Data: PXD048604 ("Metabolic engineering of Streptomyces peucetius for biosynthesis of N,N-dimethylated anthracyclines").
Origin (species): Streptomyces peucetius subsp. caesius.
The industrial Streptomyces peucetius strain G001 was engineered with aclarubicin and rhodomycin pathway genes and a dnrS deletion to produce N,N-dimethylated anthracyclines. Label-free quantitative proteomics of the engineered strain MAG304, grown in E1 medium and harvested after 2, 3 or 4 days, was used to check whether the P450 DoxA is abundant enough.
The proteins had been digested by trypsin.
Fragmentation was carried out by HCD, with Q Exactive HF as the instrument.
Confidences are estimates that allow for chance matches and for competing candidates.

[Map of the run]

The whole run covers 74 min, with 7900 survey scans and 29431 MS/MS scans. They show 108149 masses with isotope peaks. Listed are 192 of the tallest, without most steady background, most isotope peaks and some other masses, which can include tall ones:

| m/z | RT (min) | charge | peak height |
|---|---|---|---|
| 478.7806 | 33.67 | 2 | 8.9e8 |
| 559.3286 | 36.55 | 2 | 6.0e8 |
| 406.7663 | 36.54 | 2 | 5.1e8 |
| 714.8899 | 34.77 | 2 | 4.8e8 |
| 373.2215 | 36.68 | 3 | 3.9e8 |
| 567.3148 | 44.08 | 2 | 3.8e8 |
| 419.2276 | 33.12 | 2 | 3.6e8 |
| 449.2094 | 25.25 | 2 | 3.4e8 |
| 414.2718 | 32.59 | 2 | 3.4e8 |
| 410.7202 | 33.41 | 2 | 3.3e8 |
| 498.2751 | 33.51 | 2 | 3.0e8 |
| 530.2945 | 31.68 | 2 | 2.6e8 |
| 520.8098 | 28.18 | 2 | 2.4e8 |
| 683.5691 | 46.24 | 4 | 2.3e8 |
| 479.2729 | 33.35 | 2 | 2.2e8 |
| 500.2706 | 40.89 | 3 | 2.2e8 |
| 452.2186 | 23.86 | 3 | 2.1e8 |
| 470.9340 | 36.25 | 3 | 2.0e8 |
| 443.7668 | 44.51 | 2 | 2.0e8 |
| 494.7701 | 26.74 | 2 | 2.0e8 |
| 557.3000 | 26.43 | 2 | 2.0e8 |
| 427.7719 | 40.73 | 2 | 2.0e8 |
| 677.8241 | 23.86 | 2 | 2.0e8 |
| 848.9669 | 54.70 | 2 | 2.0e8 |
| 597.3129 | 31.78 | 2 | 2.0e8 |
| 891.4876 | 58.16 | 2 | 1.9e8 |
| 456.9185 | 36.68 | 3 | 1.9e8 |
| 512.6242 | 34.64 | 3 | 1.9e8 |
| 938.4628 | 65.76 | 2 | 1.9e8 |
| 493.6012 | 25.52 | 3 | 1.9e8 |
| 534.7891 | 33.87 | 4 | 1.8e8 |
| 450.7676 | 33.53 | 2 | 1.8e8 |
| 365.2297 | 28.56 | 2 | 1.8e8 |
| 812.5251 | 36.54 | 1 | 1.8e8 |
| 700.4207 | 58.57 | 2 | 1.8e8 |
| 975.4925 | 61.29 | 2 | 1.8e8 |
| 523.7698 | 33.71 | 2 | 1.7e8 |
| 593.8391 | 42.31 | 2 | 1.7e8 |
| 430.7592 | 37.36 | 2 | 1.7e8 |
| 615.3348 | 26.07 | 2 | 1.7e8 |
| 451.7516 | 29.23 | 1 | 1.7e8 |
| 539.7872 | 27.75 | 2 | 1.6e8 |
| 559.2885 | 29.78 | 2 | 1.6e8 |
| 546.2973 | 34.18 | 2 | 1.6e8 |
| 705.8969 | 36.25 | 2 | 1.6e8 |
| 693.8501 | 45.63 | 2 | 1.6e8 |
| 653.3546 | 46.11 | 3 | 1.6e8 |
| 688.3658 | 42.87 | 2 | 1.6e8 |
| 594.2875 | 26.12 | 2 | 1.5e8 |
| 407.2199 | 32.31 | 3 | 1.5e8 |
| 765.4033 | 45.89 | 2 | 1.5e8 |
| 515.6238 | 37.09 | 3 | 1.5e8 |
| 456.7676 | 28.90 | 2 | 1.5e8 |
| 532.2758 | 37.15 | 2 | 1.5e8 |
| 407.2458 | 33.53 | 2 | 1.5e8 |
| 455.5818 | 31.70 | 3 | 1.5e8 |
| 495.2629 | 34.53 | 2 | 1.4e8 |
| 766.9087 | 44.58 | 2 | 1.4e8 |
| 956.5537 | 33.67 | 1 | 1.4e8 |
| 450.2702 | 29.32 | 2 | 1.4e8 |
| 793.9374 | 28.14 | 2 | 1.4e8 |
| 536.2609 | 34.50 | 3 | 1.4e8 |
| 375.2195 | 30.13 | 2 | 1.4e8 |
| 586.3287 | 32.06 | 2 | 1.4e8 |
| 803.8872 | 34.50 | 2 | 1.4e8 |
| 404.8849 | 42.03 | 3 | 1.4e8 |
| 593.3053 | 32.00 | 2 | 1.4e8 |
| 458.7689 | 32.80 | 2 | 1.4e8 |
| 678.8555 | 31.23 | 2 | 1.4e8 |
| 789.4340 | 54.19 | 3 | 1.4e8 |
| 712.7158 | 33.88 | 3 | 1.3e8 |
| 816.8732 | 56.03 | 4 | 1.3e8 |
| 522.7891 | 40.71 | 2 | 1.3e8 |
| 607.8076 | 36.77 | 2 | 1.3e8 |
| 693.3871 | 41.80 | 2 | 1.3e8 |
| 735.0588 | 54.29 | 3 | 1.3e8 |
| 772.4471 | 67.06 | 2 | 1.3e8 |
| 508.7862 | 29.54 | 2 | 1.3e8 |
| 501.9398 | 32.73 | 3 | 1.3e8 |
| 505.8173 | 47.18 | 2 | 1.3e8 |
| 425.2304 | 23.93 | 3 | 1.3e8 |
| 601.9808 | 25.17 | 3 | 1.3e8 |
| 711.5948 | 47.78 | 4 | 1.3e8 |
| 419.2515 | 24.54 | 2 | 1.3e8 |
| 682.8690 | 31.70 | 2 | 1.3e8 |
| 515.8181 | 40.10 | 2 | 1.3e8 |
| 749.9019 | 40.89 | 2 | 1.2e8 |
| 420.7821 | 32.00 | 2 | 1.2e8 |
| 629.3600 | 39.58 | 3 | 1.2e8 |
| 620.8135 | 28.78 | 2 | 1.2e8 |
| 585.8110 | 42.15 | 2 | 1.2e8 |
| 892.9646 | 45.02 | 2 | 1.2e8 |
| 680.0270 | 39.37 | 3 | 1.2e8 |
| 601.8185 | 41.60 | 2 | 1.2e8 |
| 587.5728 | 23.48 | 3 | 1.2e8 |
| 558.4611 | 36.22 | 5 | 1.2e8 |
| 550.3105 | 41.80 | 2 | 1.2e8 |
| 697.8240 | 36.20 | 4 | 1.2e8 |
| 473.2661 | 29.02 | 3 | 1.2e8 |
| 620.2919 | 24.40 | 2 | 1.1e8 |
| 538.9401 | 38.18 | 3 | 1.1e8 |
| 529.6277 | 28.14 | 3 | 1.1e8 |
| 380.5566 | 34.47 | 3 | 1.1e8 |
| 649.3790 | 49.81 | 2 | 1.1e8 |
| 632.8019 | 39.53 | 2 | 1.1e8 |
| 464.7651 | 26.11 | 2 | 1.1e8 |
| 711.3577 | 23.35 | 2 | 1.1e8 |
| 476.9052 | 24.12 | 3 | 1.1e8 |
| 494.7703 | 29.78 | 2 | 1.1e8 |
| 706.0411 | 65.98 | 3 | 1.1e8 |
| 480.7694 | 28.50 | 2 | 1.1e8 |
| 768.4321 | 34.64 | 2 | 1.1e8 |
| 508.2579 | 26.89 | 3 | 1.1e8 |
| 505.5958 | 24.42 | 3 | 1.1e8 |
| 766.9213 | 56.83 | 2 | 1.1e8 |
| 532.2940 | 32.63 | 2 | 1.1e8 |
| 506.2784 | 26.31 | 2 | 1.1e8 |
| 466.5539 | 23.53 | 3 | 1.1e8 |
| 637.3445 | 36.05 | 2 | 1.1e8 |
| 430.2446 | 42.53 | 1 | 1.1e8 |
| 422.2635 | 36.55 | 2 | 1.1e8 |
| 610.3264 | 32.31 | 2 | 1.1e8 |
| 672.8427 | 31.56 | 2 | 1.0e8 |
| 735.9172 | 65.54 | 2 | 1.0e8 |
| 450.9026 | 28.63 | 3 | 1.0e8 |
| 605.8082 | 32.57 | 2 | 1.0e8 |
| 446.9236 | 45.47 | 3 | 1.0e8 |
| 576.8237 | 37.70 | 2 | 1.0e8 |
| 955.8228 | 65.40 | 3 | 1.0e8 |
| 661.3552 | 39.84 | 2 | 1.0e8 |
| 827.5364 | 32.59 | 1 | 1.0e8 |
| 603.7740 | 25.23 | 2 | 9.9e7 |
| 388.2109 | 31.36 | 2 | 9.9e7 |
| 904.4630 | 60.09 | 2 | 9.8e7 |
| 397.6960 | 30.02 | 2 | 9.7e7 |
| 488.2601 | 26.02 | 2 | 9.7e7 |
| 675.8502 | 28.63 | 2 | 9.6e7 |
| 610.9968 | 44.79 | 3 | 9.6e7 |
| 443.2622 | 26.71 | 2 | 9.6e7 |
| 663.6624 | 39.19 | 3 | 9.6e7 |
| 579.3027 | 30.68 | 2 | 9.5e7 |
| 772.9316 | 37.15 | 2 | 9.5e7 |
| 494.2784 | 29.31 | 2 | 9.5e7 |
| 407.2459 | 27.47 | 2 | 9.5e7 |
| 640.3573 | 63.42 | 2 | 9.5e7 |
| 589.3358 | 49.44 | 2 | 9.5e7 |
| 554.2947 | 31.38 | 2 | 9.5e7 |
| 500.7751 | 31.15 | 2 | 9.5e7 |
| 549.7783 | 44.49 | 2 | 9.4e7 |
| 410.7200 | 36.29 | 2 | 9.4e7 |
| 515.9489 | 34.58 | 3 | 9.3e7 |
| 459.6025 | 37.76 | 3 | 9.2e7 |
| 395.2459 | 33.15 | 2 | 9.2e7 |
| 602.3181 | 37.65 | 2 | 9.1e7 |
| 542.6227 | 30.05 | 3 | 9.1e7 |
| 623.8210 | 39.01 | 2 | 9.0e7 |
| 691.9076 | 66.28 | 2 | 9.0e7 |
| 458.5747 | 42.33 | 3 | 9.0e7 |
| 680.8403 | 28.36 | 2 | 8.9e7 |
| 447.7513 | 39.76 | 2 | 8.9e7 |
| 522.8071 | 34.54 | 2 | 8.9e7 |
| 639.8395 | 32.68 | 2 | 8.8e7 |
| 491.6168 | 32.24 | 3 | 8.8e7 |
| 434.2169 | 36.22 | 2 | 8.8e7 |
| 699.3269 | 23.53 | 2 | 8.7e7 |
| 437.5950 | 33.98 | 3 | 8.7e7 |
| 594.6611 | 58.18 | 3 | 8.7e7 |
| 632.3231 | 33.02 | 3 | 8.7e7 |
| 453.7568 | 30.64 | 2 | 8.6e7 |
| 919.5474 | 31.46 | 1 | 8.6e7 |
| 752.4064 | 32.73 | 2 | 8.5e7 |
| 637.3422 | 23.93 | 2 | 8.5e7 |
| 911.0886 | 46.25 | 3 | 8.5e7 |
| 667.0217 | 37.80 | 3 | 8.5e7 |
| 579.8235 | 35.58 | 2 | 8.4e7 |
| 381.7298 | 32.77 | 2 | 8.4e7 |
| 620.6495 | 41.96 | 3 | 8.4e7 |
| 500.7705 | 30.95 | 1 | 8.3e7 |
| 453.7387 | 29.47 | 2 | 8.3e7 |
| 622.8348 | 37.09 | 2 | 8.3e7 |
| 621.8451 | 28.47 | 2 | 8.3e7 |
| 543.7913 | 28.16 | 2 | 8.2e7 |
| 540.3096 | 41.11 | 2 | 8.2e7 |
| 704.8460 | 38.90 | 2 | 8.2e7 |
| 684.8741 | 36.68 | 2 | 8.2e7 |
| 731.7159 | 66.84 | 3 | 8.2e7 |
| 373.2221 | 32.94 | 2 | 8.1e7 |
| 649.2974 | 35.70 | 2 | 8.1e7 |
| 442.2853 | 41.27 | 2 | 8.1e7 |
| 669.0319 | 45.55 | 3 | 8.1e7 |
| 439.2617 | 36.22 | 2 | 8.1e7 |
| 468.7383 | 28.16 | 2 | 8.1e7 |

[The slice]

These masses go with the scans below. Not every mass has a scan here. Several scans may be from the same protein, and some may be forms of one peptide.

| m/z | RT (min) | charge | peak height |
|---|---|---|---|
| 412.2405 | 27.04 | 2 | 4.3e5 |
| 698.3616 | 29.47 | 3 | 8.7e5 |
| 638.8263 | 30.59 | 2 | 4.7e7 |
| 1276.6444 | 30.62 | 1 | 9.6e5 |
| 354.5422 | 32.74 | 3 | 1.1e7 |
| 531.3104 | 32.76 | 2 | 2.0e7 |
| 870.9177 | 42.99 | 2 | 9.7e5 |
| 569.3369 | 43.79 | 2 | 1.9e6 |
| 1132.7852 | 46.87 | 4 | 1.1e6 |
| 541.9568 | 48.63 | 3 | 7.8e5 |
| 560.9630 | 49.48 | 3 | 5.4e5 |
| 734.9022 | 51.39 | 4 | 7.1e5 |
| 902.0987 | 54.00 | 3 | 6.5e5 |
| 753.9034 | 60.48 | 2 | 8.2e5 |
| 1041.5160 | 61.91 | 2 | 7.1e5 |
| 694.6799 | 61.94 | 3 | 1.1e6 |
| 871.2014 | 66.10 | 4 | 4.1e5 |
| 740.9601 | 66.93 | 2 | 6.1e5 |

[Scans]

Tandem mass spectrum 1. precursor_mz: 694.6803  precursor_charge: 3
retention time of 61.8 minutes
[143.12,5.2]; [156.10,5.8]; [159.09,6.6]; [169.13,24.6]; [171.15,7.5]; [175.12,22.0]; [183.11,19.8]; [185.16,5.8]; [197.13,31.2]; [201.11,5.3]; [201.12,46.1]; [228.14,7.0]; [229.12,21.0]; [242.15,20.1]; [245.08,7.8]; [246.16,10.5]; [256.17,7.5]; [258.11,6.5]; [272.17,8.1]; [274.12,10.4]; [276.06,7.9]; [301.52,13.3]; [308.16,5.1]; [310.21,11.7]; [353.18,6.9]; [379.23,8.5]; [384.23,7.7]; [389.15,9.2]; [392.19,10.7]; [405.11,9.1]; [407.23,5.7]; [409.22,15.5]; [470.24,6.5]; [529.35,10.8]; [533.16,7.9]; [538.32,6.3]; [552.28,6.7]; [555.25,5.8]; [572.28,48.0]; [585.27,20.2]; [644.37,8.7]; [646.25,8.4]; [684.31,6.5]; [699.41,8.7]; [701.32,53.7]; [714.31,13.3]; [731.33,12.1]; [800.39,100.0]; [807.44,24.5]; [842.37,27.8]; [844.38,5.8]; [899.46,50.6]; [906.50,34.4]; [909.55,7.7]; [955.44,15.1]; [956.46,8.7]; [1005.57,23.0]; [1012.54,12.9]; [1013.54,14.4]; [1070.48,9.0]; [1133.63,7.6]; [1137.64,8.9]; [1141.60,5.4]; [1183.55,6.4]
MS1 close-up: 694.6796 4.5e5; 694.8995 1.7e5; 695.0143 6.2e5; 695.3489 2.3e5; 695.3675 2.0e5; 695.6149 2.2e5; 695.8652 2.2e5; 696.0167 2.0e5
Proposed peptide: EVPVIC[Carbamidomethyl]DEQLVVEYYAR (99%)
Protein: Small ribosomal subunit protein uS4 (rpsD, A0ABY6I291)
Fragment ions:
175.12: y1
246.16: y2
409.22: y3
572.28: y4
701.32: y5
800.39: y6
899.46: y7
1012.54: y8
229.12: b2
538.32: b5
1070.48: b9
392.19: y3-NH3
555.25: y4-NH3
308.16: b3-H2O
407.23: b4-H2O
201.12: a2
169.13: internal VP-CO
197.13: internal VP
242.15: internal QL
245.08: internal DE
258.11: internal EQ
274.12: internal IC[Carbamidomethyl]
276.06: internal C[Carbamidomethyl]D
310.21: internal PVI
389.15: internal IC[Carbamidomethyl]D
405.11: internal C[Carbamidomethyl]DE
470.24: internal PVIC[Carbamidomethyl]
533.16: internal C[Carbamidomethyl]DEQ
585.27: internal PVIC[Carbamidomethyl]D
714.31: internal PVIC[Carbamidomethyl]DE
1013.54: y8 isotope

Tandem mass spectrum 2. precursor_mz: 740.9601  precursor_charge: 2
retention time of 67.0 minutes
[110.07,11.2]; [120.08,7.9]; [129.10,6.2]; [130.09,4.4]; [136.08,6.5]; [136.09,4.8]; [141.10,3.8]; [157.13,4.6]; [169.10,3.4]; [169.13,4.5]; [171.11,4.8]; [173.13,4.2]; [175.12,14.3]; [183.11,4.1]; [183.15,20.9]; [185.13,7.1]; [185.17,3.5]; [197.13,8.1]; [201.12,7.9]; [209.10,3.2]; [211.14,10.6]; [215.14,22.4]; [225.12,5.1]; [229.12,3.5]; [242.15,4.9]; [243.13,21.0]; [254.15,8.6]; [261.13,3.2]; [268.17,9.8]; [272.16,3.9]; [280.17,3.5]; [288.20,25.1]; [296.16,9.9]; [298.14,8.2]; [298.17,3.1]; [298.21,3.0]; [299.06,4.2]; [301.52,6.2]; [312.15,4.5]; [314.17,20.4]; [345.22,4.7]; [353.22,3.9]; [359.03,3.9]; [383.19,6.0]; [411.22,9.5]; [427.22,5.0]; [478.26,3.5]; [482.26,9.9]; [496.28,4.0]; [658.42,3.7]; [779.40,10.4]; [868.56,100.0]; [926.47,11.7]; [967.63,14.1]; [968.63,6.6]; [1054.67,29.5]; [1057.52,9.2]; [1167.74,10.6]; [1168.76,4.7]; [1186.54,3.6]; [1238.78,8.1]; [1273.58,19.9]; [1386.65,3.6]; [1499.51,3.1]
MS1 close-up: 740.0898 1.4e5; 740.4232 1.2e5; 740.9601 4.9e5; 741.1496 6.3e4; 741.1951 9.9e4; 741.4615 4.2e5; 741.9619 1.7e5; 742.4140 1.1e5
Proposed peptide: ELALSVPLTVLGLR (99%)
Protein: MurR/RpiR family transcriptional regulator (OGH68_02660, A0ABY6I3M7)
Fragment ions:
175.12: y1
288.20: y2
345.22: y3
658.42: y6
868.56: y8
967.63: y9
1054.67: y10
1167.74: y11
1238.78: y12
243.13: b2
314.17: b3
225.12: b2-H2O
296.16: b3-H2O
496.28: b5-H2O
215.14: a2
157.13: internal LA-CO
169.13: internal VP-CO
171.11: internal LG
173.13: internal LS-CO
183.11: internal LS-H2O
183.15: internal PL-CO
185.13: internal LA
197.13: internal VP
201.12: internal LS
211.14: internal PL
254.15: internal ALS-H2O
272.16: internal ALS
298.21: internal LAL

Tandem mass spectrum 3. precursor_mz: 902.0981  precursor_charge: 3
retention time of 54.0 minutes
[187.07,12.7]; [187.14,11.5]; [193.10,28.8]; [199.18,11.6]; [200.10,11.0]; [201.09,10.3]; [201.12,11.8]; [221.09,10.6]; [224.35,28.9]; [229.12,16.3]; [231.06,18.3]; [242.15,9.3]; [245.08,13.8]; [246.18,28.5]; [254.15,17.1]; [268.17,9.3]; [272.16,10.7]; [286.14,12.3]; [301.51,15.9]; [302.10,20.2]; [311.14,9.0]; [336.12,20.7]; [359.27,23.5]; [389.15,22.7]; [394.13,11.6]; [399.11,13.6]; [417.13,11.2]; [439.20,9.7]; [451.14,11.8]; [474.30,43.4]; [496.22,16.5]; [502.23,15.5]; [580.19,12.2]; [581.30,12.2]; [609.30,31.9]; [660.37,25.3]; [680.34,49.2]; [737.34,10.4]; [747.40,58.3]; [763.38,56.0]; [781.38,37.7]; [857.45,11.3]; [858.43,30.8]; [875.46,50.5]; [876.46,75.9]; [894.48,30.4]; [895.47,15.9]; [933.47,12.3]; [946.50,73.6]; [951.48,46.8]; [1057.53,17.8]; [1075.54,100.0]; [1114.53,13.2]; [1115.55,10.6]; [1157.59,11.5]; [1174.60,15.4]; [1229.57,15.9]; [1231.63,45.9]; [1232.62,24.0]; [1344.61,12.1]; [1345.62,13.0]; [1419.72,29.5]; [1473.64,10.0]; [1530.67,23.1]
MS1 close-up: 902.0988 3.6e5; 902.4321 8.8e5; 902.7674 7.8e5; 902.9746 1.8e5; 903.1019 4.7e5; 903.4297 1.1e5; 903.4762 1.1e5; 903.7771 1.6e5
Proposed peptide: TAEHGLATIGYDDEGVEAQSWDLVK (99%)
Protein: TldD/PmbA family protein (OGH68_07895, A0ABY6I3C1)
Fragment ions:
246.18: y2
359.27: y3
474.30: y4
660.37: y5
747.40: y6
875.46: y7
946.50: y8
1075.54: y9
1231.63: y11
439.20: b4
496.22: b5
609.30: b6
680.34: b7
781.38: b8
894.48: b9
951.48: b10
1229.57: b12
1344.61: b13
1473.64: b14
1530.67: b15
857.45: y7-H2O
858.43: y7-NH3
1057.53: y9-H2O
1157.59: y10-NH3
763.38: b8-H2O
876.46: b9-H2O
933.47: b10-H2O
581.30: a6
187.07: internal EG
193.10: internal GY-CO
200.10: internal AQ
201.09: internal AE
201.12: internal VE-CO
221.09: internal GY
229.12: internal VE
231.06: internal DD
242.15: internal GLA
245.08: internal DE
254.15: internal TIG-H2O
272.16: internal TIG
286.14: internal EGV
336.12: internal GYD
389.15: internal SWD
394.13: internal YDD
417.13: internal DDEG
451.14: internal GYDD
502.23: internal SWDL
1345.62: b13 isotope

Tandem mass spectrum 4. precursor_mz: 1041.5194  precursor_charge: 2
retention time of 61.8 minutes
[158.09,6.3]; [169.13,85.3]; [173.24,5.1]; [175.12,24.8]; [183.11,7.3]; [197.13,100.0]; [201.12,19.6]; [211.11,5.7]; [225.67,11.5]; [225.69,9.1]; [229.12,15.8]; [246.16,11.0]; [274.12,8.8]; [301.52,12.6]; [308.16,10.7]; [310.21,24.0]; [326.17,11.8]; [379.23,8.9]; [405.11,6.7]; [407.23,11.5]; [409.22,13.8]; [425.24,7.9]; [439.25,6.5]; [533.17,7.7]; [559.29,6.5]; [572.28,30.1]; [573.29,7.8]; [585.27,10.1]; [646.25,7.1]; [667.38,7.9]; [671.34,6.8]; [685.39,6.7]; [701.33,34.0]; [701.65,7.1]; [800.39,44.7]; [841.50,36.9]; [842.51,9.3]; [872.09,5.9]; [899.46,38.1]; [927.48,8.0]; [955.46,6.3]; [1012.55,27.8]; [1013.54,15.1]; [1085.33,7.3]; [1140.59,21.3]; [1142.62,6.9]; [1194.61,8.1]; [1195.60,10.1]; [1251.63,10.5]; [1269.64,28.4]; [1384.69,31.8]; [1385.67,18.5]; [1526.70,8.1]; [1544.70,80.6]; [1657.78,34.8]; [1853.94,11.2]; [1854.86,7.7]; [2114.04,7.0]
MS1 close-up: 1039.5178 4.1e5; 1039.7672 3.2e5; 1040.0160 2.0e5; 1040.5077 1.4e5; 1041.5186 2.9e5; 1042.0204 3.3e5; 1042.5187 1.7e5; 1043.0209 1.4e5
Same neutral mass as scan 1, at another charge and at about the same time. Shared peaks include scan 1's y1, y2, y3, y4, y5, y6, y7 and y8.
Proposed peptide: EVPVIC[Carbamidomethyl]DEQLVVEYYAR (99%)
Protein: Small ribosomal subunit protein uS4 (rpsD, A0ABY6I291)
Fragment ions:
175.12: y1
246.16: y2
409.22: y3
572.28: y4
701.33: y5
800.39: y6
899.46: y7
1012.55: y8
1269.64: y10
1544.70: y12
1657.78: y13
229.12: b2
326.17: b3
425.24: b4
158.09: y1-NH3
1251.63: y10-H2O
1526.70: y12-H2O
211.11: b2-H2O
308.16: b3-H2O
407.23: b4-H2O
201.12: a2
169.13: internal VP-CO
197.13: internal VP
274.12: internal IC[Carbamidomethyl]
310.21: internal PVI
405.11: internal C[Carbamidomethyl]DE
533.17: internal C[Carbamidomethyl]DEQ
585.27: internal PVIC[Carbamidomethyl]D

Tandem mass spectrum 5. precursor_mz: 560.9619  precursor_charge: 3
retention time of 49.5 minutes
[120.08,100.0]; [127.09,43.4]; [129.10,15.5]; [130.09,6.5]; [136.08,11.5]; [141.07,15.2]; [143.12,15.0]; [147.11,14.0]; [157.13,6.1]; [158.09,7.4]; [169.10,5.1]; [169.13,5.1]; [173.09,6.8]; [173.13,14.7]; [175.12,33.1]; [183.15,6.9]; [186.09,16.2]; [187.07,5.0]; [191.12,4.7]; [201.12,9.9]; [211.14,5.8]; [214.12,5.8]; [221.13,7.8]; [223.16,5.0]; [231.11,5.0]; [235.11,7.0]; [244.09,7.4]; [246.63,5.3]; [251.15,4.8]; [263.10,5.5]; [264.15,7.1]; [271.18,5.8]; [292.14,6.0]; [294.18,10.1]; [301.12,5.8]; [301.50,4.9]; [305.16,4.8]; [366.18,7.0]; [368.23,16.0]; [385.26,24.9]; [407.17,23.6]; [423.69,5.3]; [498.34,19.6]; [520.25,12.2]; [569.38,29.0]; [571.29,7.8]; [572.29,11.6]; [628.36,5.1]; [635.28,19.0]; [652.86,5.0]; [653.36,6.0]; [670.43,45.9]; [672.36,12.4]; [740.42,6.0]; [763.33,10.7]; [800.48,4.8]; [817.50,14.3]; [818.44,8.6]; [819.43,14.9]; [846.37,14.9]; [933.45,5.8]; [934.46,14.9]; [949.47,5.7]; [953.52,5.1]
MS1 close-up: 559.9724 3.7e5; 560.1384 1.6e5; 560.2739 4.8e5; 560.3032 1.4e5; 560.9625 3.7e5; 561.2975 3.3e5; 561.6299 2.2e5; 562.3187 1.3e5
Proposed peptide: [Carbamidomethyl]-PHDIDQTFTALPLR (60%) or PH[Carbamidomethyl]DIDQTFTALPLR (15%)
Protein: TldD/PmbA family protein (OGH68_07895, A0ABY6I3C1), if the peptide is right
Fragment ions for the leading candidate:
175.12: y1
385.26: y3
498.34: y4
569.38: y5
670.43: y6
817.50: y7
292.14: b2
407.17: b3
520.25: b4
635.28: b5
763.33: b6
158.09: y1-NH3
271.18: y2-NH3
368.23: y3-NH3
800.48: y7-NH3
846.37: b7-H2O
423.69: b7-H2O++
127.09: a1
264.15: a2
173.09: internal TA
183.15: internal LP-CO
211.14: internal LP
244.09: internal DQ
366.18: internal HDI
120.08: immonium F

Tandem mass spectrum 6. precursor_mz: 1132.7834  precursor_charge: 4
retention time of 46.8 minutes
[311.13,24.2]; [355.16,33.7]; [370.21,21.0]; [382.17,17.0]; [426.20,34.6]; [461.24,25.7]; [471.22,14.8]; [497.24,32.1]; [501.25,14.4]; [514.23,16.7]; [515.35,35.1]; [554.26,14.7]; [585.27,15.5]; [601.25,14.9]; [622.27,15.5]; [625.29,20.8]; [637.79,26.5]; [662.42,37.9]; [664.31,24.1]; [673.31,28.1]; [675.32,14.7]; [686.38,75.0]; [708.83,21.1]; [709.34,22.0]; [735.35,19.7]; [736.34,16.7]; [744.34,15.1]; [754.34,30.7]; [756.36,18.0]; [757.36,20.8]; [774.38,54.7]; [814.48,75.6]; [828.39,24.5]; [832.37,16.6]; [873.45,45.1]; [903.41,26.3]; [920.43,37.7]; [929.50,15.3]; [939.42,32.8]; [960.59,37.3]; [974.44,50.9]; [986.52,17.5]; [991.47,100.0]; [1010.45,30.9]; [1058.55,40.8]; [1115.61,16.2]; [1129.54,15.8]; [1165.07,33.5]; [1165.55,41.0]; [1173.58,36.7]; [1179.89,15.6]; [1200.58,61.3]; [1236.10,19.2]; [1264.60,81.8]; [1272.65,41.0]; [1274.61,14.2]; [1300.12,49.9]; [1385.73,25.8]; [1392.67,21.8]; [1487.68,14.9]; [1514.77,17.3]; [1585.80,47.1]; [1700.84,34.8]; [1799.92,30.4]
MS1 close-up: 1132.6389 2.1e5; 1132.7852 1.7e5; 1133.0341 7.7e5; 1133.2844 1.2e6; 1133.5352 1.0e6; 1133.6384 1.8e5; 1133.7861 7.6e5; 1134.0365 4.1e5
Proposed peptide: no confident match

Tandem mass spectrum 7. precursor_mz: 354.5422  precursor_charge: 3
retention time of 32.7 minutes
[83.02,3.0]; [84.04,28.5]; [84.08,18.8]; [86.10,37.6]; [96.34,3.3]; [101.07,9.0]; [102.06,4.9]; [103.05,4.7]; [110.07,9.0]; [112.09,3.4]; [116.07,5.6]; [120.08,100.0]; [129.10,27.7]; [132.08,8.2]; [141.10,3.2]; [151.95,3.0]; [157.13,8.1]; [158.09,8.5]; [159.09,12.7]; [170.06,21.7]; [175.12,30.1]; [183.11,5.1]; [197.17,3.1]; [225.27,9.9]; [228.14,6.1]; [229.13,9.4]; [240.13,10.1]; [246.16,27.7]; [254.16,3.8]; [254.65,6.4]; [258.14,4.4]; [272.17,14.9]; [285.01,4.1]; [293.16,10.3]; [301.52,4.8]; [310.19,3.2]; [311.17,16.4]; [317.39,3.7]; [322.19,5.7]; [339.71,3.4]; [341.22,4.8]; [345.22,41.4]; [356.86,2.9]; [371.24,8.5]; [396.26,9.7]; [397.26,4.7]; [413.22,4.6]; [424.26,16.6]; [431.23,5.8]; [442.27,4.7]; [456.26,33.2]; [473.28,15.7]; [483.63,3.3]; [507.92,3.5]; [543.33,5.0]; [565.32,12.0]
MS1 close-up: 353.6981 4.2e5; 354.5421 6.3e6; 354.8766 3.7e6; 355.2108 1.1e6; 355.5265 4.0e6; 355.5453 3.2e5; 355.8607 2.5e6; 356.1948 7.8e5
Proposed peptide: EKALFQVAR (99%)
Protein: Small ribosomal subunit protein uS4 (rpsD, A0ABY6I291)
Fragment ions:
175.12: y1
246.16: y2
345.22: y3
473.28: y4
258.14: b2
442.27: b4
158.09: y1-NH3
229.13: y2-NH3
456.26: y4-NH3
240.13: b2-H2O
311.17: b3-H2O
424.26: b4-H2O
102.06: a1
84.04: immonium E-H2O
84.08: immonium K-NH3
86.10: immonium L/I
101.07: immonium Q
112.09: immonium R-NH3
120.08: immonium F

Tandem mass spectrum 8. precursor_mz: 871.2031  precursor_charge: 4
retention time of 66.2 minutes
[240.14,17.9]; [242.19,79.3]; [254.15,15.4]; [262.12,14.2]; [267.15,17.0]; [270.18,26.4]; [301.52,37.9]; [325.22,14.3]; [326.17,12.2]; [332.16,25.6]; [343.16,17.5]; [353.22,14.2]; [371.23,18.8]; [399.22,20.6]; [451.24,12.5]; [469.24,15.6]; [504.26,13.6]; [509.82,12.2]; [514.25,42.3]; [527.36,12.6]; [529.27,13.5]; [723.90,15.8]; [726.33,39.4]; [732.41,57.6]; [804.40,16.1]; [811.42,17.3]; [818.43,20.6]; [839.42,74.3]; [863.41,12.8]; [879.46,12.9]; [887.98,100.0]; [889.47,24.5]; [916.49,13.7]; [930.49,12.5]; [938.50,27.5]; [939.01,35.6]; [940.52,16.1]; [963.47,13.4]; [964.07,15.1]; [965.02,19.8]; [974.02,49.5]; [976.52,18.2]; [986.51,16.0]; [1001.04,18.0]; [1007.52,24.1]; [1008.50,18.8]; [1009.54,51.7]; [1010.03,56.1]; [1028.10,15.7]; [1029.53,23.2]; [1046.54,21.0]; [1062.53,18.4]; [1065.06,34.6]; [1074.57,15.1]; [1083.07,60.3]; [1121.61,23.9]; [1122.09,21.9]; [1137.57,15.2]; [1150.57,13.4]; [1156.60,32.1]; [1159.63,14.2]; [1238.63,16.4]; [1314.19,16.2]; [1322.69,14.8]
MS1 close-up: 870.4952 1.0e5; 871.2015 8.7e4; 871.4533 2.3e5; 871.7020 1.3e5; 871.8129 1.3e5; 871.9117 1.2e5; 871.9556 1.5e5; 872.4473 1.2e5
Proposed peptide: [Carbamidomethyl]-LVEDPDLPAYFFAATPVDQLAELHLGSRPSR (35%)
Fragment ions:
732.41: y13++
887.98: y16++
938.50: y17++
974.02: y18++
1009.54: y19++
1083.07: y20++
1156.60: y21++
270.18: b2
399.22: b3
514.25: b4
726.33: b6
839.42: b7
1007.52: b9
723.90: y13-NH3++
879.46: y16-NH3++
965.02: y18-H2O++
1001.04: y19-NH3++
1074.57: y20-NH3++
242.19: a2
371.23: a3
811.42: a7
326.17: internal PDL
332.16: internal PAY
343.16: internal VDQ

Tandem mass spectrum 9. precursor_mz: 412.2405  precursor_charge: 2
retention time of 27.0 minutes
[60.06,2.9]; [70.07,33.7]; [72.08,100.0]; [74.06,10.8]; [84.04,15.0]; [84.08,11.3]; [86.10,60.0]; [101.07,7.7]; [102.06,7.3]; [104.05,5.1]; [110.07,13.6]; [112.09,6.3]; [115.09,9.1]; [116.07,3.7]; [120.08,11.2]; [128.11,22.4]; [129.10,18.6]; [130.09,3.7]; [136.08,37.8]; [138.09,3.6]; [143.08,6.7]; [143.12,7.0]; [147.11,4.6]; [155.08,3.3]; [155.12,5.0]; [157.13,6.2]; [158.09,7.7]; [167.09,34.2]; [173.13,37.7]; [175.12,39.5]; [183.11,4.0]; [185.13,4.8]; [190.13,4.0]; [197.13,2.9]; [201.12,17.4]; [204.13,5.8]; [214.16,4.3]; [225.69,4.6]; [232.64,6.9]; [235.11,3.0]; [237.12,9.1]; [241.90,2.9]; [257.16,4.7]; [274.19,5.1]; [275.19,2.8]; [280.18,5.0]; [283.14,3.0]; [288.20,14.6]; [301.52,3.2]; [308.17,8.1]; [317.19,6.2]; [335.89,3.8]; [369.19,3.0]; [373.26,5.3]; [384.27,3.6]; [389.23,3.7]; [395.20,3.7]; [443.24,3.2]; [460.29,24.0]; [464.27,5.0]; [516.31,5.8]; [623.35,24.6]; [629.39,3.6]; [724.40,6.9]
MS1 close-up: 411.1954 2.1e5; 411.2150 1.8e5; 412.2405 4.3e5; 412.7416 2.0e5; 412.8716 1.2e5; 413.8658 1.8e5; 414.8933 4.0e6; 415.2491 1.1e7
Proposed peptide: VTYSVVR (90%)
Fragment ions:
175.12: y1
274.19: y2
373.26: y3
460.29: y4
623.35: y5
724.40: y6
201.12: b2
158.09: y1-NH3
257.16: y2-NH3
183.11: b2-H2O
173.13: a2
72.08: immonium V
74.06: immonium T
112.09: immonium R-NH3
136.08: immonium Y

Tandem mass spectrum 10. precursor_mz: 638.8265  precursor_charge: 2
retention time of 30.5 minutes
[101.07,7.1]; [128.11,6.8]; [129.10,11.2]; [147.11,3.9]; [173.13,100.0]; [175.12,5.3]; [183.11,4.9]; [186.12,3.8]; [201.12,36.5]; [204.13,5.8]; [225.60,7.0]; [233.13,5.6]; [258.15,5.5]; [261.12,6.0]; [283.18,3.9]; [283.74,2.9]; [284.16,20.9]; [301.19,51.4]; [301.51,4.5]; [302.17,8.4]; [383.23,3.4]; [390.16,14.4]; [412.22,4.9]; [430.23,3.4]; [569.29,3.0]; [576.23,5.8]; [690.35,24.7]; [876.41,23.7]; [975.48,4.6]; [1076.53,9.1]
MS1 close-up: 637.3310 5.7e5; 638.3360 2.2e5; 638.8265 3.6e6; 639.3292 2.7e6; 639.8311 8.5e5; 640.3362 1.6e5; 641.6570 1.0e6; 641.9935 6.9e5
Proposed peptide: TVTVGEPYEPGK (99%)
Fragment ions:
147.11: y1
204.13: y2
301.19: y3
430.23: y4
690.35: y6
876.41: y8
975.48: y9
1076.53: y10
201.12: b2
302.17: b3
129.10: y1-H2O
186.12: y2-H2O
283.18: y3-H2O
412.22: y4-H2O
183.11: b2-H2O
284.16: b3-H2O
383.23: b4-H2O
569.29: b6-H2O
173.13: a2
233.13: internal PY-CO
258.15: internal TVG
261.12: internal PY
390.16: internal EPY

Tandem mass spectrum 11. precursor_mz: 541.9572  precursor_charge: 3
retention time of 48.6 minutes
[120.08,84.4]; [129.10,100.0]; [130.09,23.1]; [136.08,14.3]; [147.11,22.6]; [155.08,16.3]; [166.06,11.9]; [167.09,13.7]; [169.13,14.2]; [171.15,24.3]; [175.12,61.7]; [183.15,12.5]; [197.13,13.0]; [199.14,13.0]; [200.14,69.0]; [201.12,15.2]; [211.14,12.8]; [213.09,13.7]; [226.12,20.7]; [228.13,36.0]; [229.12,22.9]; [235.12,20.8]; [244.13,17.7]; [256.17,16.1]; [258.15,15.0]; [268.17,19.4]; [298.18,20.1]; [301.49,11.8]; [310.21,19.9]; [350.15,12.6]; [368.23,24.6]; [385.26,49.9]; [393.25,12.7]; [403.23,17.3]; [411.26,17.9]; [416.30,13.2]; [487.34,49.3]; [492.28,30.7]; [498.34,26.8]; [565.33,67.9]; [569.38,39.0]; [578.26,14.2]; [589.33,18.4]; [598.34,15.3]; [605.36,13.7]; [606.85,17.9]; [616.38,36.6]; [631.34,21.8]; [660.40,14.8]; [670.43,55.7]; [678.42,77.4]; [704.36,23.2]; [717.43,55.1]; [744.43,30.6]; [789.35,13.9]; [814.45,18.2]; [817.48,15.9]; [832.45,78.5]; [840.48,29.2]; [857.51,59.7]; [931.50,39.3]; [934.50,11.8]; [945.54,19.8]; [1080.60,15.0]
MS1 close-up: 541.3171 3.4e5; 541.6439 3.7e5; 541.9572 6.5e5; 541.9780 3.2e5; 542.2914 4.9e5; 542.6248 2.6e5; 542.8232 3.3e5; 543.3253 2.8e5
Proposed peptide: PHDIDQTFTALPLR (99%)
Protein: TldD/PmbA family protein (OGH68_07895, A0ABY6I3C1)
Fragment ions:
175.12: y1
385.26: y3
498.34: y4
569.38: y5
670.43: y6
235.12: b2
350.15: b3
578.26: b5
368.23: y3-NH3
789.35: b7-H2O
120.08: immonium F

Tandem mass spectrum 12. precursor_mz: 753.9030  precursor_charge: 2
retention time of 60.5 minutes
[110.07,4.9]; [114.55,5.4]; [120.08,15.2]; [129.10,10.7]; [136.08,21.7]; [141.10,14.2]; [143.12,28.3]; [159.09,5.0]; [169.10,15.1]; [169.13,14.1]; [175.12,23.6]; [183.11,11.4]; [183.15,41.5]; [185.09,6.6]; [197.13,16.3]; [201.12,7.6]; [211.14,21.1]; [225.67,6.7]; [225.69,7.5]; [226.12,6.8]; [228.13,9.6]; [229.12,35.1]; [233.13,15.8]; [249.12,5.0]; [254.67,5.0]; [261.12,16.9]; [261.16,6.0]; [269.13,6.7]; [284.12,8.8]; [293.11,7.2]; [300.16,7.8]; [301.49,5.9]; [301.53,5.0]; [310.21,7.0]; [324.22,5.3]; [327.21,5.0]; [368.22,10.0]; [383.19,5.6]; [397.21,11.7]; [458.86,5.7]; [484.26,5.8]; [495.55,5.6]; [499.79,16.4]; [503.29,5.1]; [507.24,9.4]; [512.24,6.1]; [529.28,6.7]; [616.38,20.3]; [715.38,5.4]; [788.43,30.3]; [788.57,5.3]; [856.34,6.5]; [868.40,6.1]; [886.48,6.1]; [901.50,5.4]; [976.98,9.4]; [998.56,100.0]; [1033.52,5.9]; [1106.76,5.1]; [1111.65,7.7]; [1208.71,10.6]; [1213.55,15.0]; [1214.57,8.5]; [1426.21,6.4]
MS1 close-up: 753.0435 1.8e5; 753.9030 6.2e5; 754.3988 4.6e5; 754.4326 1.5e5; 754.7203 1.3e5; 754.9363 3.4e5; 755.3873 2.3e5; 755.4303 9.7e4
Proposed peptide: no confident match

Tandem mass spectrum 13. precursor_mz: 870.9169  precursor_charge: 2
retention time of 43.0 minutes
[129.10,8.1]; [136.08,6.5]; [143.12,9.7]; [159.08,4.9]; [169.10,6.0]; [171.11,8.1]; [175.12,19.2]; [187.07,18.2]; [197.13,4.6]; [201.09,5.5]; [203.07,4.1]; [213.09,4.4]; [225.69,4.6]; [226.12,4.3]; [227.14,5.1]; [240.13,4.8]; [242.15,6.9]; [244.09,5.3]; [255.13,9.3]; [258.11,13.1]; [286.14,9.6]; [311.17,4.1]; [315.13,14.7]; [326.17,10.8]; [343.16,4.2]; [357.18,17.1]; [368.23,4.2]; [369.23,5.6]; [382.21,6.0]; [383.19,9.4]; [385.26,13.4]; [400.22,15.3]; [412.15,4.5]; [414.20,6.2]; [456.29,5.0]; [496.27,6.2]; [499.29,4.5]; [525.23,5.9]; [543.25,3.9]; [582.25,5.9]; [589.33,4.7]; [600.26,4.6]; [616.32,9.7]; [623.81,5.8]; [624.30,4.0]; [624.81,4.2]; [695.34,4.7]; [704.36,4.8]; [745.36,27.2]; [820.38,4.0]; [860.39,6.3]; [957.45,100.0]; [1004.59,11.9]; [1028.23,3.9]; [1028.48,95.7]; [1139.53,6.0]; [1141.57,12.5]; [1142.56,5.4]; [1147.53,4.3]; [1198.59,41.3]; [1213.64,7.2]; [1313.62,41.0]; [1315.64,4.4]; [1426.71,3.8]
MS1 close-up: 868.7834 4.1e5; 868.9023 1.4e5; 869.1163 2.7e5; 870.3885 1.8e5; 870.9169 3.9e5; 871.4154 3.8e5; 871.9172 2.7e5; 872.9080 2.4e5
Proposed peptide: GEAGIDGIAPDEC[Carbamidomethyl]APLR (99%)
Fragment ions:
175.12: y1
385.26: y3
456.29: y4
616.32: y5
745.36: y6
860.39: y7
957.45: y8
1028.48: y9
1141.57: y10
1198.59: y11
1313.62: y12
1426.71: y13
187.07: b2
258.11: b3
315.13: b4
543.25: b6
600.26: b7
368.23: y3-NH3
525.23: b6-H2O
582.25: b7-H2O
695.34: b8-H2O
159.08: a2
143.12: internal GI-CO
169.10: internal AP
171.11: internal GI
201.09: internal EA
213.09: internal PD
242.15: internal AGI
286.14: internal GID
343.16: internal GIDG
357.18: internal AGID

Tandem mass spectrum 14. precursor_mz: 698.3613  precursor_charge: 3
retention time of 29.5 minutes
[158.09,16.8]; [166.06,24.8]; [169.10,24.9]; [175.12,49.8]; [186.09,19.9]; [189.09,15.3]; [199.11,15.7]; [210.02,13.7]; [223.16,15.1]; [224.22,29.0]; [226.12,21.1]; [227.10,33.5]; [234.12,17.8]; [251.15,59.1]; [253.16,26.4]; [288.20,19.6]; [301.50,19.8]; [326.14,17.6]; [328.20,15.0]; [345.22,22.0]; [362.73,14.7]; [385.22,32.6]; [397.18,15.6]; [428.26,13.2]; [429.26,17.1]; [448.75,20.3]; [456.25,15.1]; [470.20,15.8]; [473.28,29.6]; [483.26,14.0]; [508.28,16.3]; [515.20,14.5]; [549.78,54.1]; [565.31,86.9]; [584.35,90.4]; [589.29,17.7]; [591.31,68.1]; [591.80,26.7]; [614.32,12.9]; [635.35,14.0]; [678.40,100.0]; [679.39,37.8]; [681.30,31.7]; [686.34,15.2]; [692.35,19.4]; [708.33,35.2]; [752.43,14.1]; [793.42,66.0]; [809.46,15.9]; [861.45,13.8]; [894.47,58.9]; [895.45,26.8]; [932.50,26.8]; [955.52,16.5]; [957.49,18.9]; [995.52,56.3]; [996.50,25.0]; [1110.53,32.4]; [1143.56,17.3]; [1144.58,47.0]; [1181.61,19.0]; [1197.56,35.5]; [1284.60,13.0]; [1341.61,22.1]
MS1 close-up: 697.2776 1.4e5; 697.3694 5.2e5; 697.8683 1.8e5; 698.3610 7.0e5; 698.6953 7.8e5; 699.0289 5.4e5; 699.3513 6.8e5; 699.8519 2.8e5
Proposed peptide: LRDAKPAGSSDTTDLGYAVR (99%)
Protein: TldD/PmbA family protein (OGH68_07895, A0ABY6I3C1)
Fragment ions:
175.12: y1
345.22: y3
508.28: y4
565.31: y5
678.40: y6
793.42: y7
894.47: y8
995.52: y9
1110.53: y10
1197.56: y11
1284.60: y12
1341.61: y13
385.22: b3
456.25: b4
584.35: b5
752.43: b7
809.46: b8
448.75: b9++
549.78: b11++
708.33: b14++
158.09: y1-NH3
328.20: y3-NH3
253.16: b2-NH3
483.26: b10-H2O++
1181.61: b12-H2O
428.26: a4
692.35: precursor-H2O+++
169.10: internal PA
226.12: internal PAG
515.20: internal PAGSSD

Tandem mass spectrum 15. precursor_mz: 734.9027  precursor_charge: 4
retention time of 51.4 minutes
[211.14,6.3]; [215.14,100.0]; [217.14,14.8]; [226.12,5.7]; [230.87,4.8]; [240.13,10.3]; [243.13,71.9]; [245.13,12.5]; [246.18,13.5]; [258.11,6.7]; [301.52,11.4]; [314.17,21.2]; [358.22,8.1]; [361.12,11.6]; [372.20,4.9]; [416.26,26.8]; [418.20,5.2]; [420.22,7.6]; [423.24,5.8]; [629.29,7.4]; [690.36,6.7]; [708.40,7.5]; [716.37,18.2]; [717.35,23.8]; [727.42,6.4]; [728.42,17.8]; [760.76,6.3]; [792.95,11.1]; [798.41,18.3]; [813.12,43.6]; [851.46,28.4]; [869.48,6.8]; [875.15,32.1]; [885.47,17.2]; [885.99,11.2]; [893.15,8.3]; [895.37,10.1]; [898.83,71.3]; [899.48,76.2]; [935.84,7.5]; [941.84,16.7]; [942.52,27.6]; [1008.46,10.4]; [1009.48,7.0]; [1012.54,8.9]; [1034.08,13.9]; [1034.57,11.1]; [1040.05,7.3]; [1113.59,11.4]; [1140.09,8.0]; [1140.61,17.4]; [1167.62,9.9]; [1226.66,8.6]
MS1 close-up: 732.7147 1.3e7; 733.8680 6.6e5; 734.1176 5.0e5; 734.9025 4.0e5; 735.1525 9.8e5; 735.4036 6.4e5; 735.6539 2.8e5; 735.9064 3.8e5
Proposed peptide: LEAADGTGRPVVSVESLTLRPVSADQLR (90%)
Fragment ions:
416.26: y3
885.47: y8
728.42: y13++
792.95: y14++
885.99: y16++
813.12: y23+++
851.46: y24+++
875.15: y25+++
898.83: y26+++
941.84: y27+++
243.13: b2
314.17: b3
215.14: a2
258.11: internal AAD
372.20: internal GTGR

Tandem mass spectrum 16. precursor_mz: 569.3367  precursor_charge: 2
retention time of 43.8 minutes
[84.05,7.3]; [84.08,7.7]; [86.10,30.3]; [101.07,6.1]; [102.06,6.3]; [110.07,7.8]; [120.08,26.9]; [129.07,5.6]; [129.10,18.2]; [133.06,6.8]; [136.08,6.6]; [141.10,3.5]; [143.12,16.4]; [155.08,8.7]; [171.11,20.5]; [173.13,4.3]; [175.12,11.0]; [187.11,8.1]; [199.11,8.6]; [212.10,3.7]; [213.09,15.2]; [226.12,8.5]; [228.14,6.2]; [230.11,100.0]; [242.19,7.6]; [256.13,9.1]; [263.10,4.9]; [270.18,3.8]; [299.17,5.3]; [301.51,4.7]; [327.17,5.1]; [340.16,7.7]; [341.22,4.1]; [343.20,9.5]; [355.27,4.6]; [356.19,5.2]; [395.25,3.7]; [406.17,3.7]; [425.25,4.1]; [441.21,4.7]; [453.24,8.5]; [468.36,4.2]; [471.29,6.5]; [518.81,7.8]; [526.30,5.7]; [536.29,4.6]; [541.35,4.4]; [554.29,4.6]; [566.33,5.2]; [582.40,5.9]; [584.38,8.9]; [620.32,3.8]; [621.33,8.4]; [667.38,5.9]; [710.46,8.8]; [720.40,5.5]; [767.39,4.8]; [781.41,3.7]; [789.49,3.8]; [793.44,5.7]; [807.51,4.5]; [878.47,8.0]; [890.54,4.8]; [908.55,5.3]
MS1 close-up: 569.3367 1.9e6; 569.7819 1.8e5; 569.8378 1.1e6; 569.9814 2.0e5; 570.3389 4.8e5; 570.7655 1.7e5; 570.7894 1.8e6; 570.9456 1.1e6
Proposed peptide: TPGANIIKLPN (99%)
Fragment ions:
133.06: y1
230.11: y2
343.20: y3
471.29: y4
584.38: y5
518.81: y10++
199.11: b2
256.13: b3
327.17: b4
441.21: b5
554.29: b6
667.38: b7
908.55: b9
212.10: y2-H2O
213.09: y2-NH3
536.29: b6-H2O
890.54: b9-H2O
171.11: a2
228.14: a3
299.17: a4
526.30: a6
101.07: internal GA-CO
129.07: internal GA
155.08: internal PG
226.12: internal PGA
242.19: internal IK
340.16: internal PGAN
341.22: internal NII
355.27: internal IIK
356.19: internal GANI
453.24: internal PGANI
468.36: internal IIKL
566.33: internal PGANII
84.08: immonium K-NH3
86.10: immonium L/I

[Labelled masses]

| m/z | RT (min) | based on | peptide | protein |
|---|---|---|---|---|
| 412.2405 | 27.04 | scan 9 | VTYSVVR | - |
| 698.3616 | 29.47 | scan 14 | LRDAKPAGSSDTTDLGYAVR | TldD/PmbA family protein (A0ABY6I3C1) |
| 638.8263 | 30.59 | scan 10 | TVTVGEPYEPGK | - |
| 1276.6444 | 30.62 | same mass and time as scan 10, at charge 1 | TVTVGEPYEPGK | - |
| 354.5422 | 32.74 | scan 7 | EKALFQVAR | rpsD |
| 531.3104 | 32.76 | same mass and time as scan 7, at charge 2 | EKALFQVAR | rpsD |
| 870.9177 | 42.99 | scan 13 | GEAGIDGIAPDEC[Carbamidomethyl]APLR | - |
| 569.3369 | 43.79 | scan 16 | TPGANIIKLPN | - |
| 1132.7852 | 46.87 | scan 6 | unknown | - |
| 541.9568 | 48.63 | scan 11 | PHDIDQTFTALPLR | TldD/PmbA family protein (A0ABY6I3C1) |
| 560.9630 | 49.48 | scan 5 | [Carbamidomethyl]-PHDIDQTFTALPLR (uncertain) | TldD/PmbA family protein (A0ABY6I3C1), if the peptide is right |
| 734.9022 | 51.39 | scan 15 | LEAADGTGRPVVSVESLTLRPVSADQLR | - |
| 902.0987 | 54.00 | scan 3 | TAEHGLATIGYDDEGVEAQSWDLVK | TldD/PmbA family protein (A0ABY6I3C1) |
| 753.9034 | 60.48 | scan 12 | unknown | - |
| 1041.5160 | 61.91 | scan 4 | EVPVIC[Carbamidomethyl]DEQLVVEYYAR | rpsD |
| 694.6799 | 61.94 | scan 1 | EVPVIC[Carbamidomethyl]DEQLVVEYYAR | rpsD |
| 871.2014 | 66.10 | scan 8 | [Carbamidomethyl]-LVEDPDLPAYFFAATPVDQLAELHLGSRPSR (only a guess) | - |
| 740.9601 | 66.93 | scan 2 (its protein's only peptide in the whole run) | ELALSVPLTVLGLR | MurR/RpiR family transcriptional regulator (A0ABY6I3M7) (rests on one peptide) |

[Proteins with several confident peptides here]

- Scans 1, 4 and 7: 2 peptides of Small ribosomal subunit protein uS4 (rpsD, A0ABY6I291). These scans cover residues 147-155 and 188-204 of its 204 residues.
- Scans 3, 11 and 14: 3 peptides of TldD/PmbA family protein (OGH68_07895, A0ABY6I3C1). These scans cover residues 2-15, 47-66 and 316-340 of its 507 residues. Scan 5 may belong here too.